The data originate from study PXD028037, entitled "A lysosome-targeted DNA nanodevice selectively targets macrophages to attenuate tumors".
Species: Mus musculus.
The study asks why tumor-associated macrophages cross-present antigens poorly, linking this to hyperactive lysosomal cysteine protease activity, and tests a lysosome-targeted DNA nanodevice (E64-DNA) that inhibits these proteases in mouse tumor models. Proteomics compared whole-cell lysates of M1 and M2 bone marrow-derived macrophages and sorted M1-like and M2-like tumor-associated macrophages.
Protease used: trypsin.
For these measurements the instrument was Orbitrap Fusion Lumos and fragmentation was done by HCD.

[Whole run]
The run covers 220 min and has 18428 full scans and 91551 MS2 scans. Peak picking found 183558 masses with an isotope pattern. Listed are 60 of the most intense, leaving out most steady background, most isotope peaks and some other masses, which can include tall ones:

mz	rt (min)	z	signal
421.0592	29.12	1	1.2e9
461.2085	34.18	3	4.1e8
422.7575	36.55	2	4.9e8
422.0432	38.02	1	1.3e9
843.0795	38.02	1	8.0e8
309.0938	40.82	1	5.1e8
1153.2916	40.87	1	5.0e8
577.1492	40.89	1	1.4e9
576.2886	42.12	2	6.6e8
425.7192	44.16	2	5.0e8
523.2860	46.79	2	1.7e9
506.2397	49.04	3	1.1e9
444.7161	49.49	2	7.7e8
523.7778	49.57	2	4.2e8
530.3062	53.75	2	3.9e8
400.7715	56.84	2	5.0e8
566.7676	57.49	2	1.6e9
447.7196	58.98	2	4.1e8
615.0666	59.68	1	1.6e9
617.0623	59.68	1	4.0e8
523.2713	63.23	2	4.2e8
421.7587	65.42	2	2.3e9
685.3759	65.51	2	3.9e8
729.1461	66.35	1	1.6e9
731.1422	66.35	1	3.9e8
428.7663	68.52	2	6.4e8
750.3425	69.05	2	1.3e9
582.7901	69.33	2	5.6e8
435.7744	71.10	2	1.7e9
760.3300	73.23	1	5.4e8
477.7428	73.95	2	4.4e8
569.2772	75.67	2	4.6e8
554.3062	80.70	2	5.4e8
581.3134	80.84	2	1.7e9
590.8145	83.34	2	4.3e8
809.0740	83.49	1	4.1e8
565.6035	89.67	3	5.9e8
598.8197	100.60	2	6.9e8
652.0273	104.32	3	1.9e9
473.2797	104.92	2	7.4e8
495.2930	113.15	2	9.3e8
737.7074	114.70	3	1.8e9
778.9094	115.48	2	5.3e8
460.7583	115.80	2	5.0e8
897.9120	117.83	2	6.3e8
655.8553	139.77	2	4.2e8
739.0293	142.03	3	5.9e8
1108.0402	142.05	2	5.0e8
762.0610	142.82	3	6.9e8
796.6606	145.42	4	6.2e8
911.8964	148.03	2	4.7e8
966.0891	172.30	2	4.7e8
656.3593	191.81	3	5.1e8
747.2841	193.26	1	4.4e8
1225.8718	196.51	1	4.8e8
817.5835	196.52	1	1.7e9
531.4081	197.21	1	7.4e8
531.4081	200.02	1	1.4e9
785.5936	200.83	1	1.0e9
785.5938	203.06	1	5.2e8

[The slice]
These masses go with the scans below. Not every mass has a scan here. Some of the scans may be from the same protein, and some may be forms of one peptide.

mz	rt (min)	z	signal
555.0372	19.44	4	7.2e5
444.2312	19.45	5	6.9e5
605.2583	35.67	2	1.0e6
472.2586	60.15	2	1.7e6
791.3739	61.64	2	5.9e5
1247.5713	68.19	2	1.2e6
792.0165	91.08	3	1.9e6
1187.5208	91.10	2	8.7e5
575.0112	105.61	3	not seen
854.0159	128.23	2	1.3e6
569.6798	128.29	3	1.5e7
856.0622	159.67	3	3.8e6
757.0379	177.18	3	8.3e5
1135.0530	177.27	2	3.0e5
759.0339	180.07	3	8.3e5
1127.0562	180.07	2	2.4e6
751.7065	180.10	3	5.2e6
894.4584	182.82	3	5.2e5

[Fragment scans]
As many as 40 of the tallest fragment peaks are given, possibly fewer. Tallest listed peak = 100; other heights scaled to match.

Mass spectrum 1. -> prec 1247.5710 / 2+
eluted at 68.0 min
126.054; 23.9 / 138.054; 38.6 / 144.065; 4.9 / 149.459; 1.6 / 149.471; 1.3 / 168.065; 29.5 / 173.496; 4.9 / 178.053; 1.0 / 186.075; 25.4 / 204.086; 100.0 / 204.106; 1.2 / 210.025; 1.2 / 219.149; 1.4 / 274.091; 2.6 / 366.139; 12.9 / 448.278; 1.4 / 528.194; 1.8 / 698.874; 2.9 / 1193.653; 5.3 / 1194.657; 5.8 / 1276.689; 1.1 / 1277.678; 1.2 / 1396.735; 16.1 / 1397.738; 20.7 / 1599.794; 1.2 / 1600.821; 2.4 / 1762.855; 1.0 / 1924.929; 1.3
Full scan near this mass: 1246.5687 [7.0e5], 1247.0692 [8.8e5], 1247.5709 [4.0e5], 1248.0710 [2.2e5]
Fragment annotation: nothing assigned
Top candidate: no confident match

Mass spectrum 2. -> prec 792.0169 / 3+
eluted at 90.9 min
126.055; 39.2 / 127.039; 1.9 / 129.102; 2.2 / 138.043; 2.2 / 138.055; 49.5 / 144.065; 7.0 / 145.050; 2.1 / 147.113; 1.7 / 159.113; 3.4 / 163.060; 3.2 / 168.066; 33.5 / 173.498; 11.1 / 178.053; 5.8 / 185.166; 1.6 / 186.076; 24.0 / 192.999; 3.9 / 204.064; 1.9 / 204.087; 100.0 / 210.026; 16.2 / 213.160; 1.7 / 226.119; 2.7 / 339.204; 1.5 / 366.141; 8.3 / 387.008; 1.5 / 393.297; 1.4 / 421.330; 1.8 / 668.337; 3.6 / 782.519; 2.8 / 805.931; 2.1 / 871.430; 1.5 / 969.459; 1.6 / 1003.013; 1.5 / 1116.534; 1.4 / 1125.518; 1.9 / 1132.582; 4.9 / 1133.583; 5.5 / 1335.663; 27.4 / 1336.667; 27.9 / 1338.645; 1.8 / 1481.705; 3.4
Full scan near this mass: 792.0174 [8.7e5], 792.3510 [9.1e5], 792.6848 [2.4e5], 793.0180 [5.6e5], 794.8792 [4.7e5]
Fragment annotation: 147.113: y1+, 213.160: b2+, 129.102: y1-H2O+, 969.459: b8-NH3+, 185.166: a2+, 138.055: oxonium HexNAc fragment, 144.065: oxonium HexNAc fragment, 168.066: oxonium HexNAc-2H2O, 186.076: oxonium HexNAc-H2O, 204.087: oxonium HexNAc, 366.141: oxonium HexHexNAc, 668.337: Y1++, 1132.582: Y0+, 1335.663: Y1+, 1481.705: Y1+Fuc+, 1133.583: Y0+ 13C, 1336.667: Y1+ 13C
Top candidate: VIN[+1241.4545]DTWAWK
P(correct): 0.90
Protein: Hypoxia up-regulated protein 1 (Hyou1, Q9JKR6)

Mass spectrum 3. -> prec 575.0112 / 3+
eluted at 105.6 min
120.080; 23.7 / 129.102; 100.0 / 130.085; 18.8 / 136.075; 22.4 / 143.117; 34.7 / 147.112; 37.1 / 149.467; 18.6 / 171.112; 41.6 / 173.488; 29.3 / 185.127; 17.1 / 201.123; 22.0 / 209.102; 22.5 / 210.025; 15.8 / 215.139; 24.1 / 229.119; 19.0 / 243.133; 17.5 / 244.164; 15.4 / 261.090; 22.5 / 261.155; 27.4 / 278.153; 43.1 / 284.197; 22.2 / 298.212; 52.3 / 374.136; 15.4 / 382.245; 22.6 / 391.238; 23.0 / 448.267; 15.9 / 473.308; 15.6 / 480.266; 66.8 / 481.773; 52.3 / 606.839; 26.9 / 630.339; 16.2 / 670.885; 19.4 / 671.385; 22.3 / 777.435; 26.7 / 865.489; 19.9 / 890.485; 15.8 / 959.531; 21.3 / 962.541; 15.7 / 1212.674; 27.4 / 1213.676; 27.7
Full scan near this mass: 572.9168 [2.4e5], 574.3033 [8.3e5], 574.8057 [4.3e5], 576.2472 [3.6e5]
Fragment annotation: 147.112: y1+, 261.155: y2+, 473.308: y4+, 959.531: y8+, 480.266: y8++, 1212.674: y11+, 606.839: y11++, 670.885: y12++, 171.112: b2+, 284.197: b3+, 129.102: y1-H2O+, 130.085: y1-NH3+, 448.267: y8-CH4SO++, 143.117: a2+, 374.136: internal-PM[+15.9949]E, 382.245: internal-VKPG, 671.385: y12++ 13C, 1213.676: y11+ 13C
Top candidate: VAIVKPGVPM[+15.9949]EIVLNK
P(correct): 0.99
Protein: Hypoxia up-regulated protein 1 (Hyou1, Q9JKR6)

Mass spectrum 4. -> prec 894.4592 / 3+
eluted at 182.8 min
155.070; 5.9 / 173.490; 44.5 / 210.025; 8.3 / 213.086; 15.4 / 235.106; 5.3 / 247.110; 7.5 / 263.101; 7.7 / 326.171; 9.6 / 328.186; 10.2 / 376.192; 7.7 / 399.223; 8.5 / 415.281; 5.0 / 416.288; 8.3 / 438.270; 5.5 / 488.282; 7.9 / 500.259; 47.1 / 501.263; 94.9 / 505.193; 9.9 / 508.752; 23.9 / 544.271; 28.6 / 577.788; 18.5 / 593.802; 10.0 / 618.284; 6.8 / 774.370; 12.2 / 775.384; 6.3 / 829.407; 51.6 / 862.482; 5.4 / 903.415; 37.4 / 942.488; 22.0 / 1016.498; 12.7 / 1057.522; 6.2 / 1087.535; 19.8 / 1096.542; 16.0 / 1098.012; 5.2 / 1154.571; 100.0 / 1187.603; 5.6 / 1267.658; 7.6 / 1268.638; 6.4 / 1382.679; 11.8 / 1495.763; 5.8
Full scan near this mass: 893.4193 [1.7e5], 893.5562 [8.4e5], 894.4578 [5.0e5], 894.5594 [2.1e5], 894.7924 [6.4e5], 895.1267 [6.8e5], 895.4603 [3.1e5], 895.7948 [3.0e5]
Fragment annotation: 488.282: y4+, 829.407: y7+, 942.488: y8+, 1057.522: y9+, 1154.571: y10+, 577.788: y10++, 1267.658: y11+, 1382.679: y12+, 1495.763: y13+, 247.110: b2+, 505.193: b4+, 618.284: b5+, 774.370: b7+, 903.415: b8+, 1016.498: b9+, 1087.535: b10+, 213.086: internal-PD, 326.171: internal-DLP, 328.186: internal-VLD, 399.223: internal-EIGV
Top candidate: M[+15.9949]VEEIGVELAVLDLPDLPEDELAR
P(correct): 0.99
Protein: Hypoxia up-regulated protein 1 (Hyou1, Q9JKR6)

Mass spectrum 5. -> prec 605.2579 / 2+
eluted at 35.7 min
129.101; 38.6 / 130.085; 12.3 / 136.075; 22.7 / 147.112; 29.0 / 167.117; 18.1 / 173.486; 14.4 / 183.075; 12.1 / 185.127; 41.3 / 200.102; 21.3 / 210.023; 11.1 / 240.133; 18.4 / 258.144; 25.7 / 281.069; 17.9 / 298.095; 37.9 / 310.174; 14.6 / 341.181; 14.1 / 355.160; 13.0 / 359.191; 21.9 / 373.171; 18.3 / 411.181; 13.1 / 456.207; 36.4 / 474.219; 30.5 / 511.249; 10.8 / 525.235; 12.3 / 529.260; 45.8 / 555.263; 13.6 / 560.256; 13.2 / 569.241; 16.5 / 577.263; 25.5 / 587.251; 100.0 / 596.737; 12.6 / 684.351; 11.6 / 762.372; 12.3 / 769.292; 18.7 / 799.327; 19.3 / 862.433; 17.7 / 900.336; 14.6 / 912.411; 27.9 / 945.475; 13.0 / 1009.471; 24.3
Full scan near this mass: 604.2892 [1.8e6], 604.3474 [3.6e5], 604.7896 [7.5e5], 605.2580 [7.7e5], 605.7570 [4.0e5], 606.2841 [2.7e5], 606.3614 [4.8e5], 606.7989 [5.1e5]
Fragment annotation: 147.112: y1+, 310.174: y2+, 555.263: y4+, 799.327: y6+, 912.411: y7+, 525.235: y8++, 298.095: b2+, 411.181: b3+, 769.292: b6+, 900.336: b7+, 129.101: y1-H2O+, 130.085: y1-NH3+, 596.737: parent-NH3++, 136.075: Imm-Y
Top candidate: C[+57.0215]HLEDNMYK
P(correct): 0.99
Protein: Integrin beta-2 (Itgb2, P11835)

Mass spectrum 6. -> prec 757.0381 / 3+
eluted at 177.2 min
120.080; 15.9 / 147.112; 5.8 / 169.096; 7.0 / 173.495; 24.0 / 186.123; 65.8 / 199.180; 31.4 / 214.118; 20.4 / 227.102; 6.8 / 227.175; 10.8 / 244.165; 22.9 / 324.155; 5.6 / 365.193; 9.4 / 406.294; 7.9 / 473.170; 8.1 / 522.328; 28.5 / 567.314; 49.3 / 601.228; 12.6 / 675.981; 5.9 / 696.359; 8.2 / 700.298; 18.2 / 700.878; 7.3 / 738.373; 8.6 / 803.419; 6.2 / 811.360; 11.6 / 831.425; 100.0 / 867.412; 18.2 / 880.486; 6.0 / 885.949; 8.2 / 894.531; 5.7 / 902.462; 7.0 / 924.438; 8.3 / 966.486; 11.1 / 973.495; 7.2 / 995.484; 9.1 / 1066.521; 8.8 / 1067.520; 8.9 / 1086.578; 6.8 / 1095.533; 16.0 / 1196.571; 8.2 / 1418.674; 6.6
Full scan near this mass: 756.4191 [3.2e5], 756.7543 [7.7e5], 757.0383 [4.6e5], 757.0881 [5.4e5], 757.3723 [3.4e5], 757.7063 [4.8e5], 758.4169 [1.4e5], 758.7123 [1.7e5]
Fragment annotation: 147.112: y1+, 738.373: y6+, 867.412: y7+, 966.486: y8+, 1095.533: y9+, 1196.571: y10+, 227.175: b2+, 803.419: y7-CH4SO+, 199.180: a2+, 120.080: Imm-F
Top candidate: LIPEMDQVFTEVEM[+15.9949]TTLEK
P(correct): 0.90
Protein: Hypoxia up-regulated protein 1 (Hyou1, Q9JKR6)

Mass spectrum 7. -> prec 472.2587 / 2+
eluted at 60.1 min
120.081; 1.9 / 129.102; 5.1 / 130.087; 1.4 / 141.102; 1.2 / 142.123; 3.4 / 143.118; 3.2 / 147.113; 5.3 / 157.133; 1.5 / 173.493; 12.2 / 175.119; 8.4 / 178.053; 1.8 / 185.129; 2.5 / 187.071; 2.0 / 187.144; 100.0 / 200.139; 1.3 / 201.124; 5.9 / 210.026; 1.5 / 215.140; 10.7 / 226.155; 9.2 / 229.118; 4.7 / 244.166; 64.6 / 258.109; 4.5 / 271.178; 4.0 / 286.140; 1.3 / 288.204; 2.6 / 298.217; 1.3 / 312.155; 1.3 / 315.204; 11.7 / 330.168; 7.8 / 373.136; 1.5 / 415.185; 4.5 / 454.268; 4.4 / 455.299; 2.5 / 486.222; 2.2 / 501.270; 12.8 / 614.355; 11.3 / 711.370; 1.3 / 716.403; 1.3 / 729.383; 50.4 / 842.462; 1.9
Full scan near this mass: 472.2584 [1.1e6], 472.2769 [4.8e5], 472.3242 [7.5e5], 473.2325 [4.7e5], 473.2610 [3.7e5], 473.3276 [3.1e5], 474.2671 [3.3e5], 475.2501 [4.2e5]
Fragment annotation: 147.113: y1+, 244.166: y2+, 315.204: y3+, 501.270: y5+, 614.355: y6+, 729.383: y7+, 842.462: y8+, 215.140: b2+, 330.168: b3+, 129.102: y1-H2O+, 130.087: y1-NH3+, 226.155: y2-H2O+, 711.370: y7-H2O+, 312.155: b3-H2O+, 187.144: a2+, 187.071: internal-GE, 201.124: internal-ID-CO, 229.118: internal-ID, 258.109: internal-GEA, 286.140: internal-DIG, 415.185: internal-DIGE
Top candidate: TIDIGEAPK
P(correct): 0.99
Protein: Transmembrane emp24 domain-containing protein 2 (Tmed2, Q9R0Q3)

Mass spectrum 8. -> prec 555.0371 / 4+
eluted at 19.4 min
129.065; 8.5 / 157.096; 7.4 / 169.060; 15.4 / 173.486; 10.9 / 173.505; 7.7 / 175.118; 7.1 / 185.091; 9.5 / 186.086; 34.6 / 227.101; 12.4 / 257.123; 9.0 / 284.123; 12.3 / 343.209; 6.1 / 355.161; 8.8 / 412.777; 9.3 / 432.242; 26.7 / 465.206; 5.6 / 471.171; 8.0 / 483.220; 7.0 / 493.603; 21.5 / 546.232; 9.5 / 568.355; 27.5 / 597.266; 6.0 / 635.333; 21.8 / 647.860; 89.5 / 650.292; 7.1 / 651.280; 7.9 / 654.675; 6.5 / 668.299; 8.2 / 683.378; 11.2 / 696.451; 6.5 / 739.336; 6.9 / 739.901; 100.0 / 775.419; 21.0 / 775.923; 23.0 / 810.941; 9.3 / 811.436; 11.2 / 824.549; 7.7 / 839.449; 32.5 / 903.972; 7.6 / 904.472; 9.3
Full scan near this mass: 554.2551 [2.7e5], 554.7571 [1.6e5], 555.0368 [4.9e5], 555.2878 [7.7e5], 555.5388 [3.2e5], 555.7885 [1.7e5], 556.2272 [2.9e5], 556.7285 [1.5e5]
Fragment annotation: 175.118: y1+, 343.209: y3+, 568.355: y5+, 696.451: y6+, 824.549: y7+, 412.777: y7++, 647.860: y11++, 432.242: y11+++, 683.378: y12++, 739.901: y13++, 493.603: y13+++, 775.419: y14++, 810.941: y15++, 839.449: y16++, 903.972: y17++, 635.333: y18+++, 186.086: b2+, 257.123: b3+, 597.266: b7+, 668.299: b8+, 739.336: b9+, 169.060: b2-NH3+, 650.292: b8-H2O+, 651.280: b8-NH3+, 129.065: internal-AG, 157.096: internal-AP[+15.9949]-CO, 185.091: internal-AP[+15.9949], 227.101: internal-PE, 284.123: internal-GPE, 355.161: internal-AGPE, 471.171: internal-PEED, 775.923: y14++ 13C, 811.436: y15++ 13C, 904.472: y17++ 13C
Top candidate: GQAGPEGAAP[+15.9949]APEEDKKPKPAR
P(correct): 0.90
Protein: Hypoxia up-regulated protein 1 (Hyou1, Q9JKR6)

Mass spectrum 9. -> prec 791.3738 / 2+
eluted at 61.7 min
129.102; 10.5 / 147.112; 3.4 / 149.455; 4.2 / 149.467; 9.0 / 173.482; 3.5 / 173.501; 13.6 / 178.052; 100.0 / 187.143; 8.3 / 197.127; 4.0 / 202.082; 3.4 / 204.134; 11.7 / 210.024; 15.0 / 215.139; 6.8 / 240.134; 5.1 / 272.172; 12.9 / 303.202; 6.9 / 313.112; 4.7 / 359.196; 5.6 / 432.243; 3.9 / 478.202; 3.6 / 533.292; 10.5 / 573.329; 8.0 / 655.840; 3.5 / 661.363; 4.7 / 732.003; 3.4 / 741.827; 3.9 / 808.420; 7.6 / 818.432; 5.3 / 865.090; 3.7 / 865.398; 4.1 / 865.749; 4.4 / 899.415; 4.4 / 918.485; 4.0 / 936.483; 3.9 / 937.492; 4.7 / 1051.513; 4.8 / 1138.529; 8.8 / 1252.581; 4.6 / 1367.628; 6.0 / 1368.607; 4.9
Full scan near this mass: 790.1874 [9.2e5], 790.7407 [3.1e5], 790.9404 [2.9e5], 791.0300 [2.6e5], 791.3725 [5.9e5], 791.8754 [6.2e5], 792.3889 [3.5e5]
Fragment annotation: 147.112: y1+, 204.134: y2+, 303.202: y3+, 432.243: y4+, 533.292: y5+, 661.363: y6+, 808.420: y7+, 936.483: y8+, 1051.513: y9+, 1138.529: y10+, 1252.581: y11+, 1367.628: y12+, 215.139: b2+, 129.102: y1-H2O+, 918.485: y8-H2O+, 197.127: b2-H2O+, 187.143: a2+
Top candidate: LTDNSN[+0.9840]QFQTEVGK
P(correct): 0.98
Protein: Integrin beta-2 (Itgb2, P11835)

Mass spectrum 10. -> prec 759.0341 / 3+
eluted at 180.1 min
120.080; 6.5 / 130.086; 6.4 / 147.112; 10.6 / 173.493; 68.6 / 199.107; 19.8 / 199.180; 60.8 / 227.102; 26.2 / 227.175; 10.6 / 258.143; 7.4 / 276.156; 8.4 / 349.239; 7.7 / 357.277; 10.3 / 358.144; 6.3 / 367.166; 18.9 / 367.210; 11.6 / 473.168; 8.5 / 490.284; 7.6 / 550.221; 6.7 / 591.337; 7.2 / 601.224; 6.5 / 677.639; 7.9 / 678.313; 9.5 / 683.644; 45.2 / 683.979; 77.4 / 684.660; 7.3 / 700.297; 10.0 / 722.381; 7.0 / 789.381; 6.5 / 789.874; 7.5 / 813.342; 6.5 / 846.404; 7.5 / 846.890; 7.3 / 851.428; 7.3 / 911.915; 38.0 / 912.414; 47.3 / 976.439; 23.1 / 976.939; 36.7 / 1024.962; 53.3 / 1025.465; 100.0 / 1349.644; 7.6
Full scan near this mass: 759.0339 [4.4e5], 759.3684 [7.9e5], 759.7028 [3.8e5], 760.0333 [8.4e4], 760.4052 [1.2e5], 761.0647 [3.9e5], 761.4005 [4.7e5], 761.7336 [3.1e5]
Fragment annotation: 147.112: y1+, 276.156: y2+, 490.284: y4+, 591.337: y5+, 722.381: y6+, 851.428: y7+, 1349.644: y11+, 846.404: y14++, 911.915: y15++, 976.439: y16++, 1024.962: y17++, 683.644: y17+++, 227.175: b2+, 130.086: y1-NH3+, 258.143: y2-H2O+, 199.180: a2+, 358.144: internal-PEM, 473.168: internal-PEMD, 700.297: internal-PEMDQV, 120.080: Imm-F, 683.979: y17+++ 13C, 912.414: y15++ 13C, 976.939: y16++ 13C, 1025.465: y17++ 13C
Top candidate: LIPEMDQVFTEVEMTTLEK and a sodium ion in place of a proton (+21.982 Da), position not fixed by the fragments
P(correct): 0.90
Protein: Hypoxia up-regulated protein 1 (Hyou1, Q9JKR6)

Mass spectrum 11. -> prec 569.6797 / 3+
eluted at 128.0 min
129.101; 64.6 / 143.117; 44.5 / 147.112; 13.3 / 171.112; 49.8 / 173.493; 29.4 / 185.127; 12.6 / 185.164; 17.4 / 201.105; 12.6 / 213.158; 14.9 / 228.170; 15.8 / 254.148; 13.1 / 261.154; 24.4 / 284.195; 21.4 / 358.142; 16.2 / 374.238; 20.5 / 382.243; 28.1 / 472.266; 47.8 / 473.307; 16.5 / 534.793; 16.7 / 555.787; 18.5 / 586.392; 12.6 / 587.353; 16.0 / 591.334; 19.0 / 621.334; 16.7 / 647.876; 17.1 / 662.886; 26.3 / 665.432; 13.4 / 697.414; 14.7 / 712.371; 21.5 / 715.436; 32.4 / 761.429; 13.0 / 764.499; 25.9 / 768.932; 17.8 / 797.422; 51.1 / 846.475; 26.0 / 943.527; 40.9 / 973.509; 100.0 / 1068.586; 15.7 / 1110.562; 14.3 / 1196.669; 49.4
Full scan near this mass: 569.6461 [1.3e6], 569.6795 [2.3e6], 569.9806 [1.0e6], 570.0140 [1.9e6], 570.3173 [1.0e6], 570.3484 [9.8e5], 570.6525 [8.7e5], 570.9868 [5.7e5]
Compared with scan 3, the neutral mass is about 15.99 Da lighter. The peaks in common include that scan's b2+, b3+, y1+, y2+ and y4+. Shifted by that mass, divided by the ion's charge: scan 3's y8+ to 943.527, y8++ to 472.266, y11+ to 1196.669, y12++ to 662.886.
Fragment annotation: 147.112: y1+, 261.154: y2+, 374.238: y3+, 473.307: y4+, 586.392: y5+, 715.436: y6+, 846.475: y7+, 943.527: y8+, 472.266: y8++, 1196.669: y11+, 662.886: y12++, 171.112: b2+, 284.195: b3+, 665.432: b7+, 764.499: b8+, 129.101: y1-H2O+, 697.414: y6-H2O+, 143.117: a2+, 185.127: internal-AI, 185.164: internal-IV-CO, 213.158: internal-IV, 228.170: internal-VK, 254.148: internal-PGV, 358.142: internal-PME, 382.243: internal-VKPG
Top candidate: VAIVKPGVPMEIVLNK
P(correct): 0.99
Protein: Hypoxia up-regulated protein 1 (Hyou1, Q9JKR6)

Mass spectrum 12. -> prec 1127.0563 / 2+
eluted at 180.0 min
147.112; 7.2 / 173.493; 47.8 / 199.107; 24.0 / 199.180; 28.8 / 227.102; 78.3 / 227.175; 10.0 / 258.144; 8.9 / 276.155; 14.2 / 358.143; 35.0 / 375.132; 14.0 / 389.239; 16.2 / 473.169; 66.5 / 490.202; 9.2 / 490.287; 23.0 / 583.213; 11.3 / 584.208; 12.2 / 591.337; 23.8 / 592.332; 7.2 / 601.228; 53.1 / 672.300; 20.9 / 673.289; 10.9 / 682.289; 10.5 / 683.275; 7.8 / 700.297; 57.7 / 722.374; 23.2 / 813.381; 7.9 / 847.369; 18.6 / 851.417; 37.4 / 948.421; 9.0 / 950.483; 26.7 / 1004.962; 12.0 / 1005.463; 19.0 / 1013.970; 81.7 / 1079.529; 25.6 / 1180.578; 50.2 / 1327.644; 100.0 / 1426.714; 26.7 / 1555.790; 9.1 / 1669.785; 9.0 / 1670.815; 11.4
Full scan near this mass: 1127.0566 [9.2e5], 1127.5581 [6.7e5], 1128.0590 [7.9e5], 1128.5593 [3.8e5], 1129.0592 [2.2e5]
Relative to scan 6, the neutral mass is about 15.99 Da lighter. Shared peaks include that scan's b2+ and y1+. Shifted by that mass: scan 6's y6+ to 722.374, y7+ to 851.417, y8+ to 950.483, y9+ to 1079.529, y10+ to 1180.578.
Fragment annotation: 147.112: y1+, 276.155: y2+, 389.239: y3+, 490.287: y4+, 591.337: y5+, 722.374: y6+, 851.417: y7+, 950.483: y8+, 1079.529: y9+, 1180.578: y10+, 1327.644: y11+, 1426.714: y12+, 1669.785: y14+, 1013.970: y17++, 227.175: b2+, 258.144: y2-H2O+, 1004.962: y17-H2O++, 1005.463: y17-NH3++, 199.180: a2+, 199.107: internal-PE-CO, 227.102: internal-PE, 358.143: internal-PEM, 375.132: internal-MDQ, 473.169: internal-PEMD, 601.228: internal-PEMDQ, 700.297: internal-PEMDQV
Top candidate: LIPEMDQVFTEVEMTTLEK
P(correct): 0.99
Protein: Hypoxia up-regulated protein 1 (Hyou1, Q9JKR6)

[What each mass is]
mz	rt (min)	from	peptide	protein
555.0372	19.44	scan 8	GQAGPEGAAP[+15.9949]APEEDKKPKPAR	Hyou1
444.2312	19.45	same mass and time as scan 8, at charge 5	GQAGPEGAAP[+15.9949]APEEDKKPKPAR	Hyou1
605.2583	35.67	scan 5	C[+57.0215]HLEDNMYK	Itgb2
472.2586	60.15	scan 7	TIDIGEAPK	Tmed2
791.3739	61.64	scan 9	LTDNSN[+0.9840]QFQTEVGK	Itgb2
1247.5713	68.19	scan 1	unknown	-
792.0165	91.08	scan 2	VIN[+1241.4545]DTWAWK	Hyou1
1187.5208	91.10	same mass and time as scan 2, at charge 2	VIN[+1241.4545]DTWAWK	Hyou1
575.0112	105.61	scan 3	VAIVKPGVPM[+15.9949]EIVLNK	Hyou1
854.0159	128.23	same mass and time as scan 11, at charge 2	VAIVKPGVPMEIVLNK	Hyou1
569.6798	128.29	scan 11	VAIVKPGVPMEIVLNK	Hyou1
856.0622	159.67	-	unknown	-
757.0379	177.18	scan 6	LIPEMDQVFTEVEM[+15.9949]TTLEK	Hyou1
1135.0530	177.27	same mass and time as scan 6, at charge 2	LIPEMDQVFTEVEM[+15.9949]TTLEK	Hyou1
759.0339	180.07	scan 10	LIPEMDQVFTEVEMTTLEK with a sodium ion in place of a proton (+21.982 Da); the site is not settled	Hyou1
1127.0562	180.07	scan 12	LIPEMDQVFTEVEMTTLEK	Hyou1
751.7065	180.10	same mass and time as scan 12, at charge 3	LIPEMDQVFTEVEMTTLEK	Hyou1
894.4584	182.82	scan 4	M[+15.9949]VEEIGVELAVLDLPDLPEDELAR	Hyou1

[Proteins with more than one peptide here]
- Scans 2, 3, 4, 6, 8, 10, 11 and 12: 5 peptides of Hypoxia up-regulated protein 1 (Hyou1, Q9JKR6). These scans cover residues 47-62, 670-691, 695-718 and 841-868 of its 999 residues.
- Scans 5 and 9: 2 peptides of Integrin beta-2 (Itgb2, P11835). These scans cover residues 211-224 and 287-295 of its 771 residues.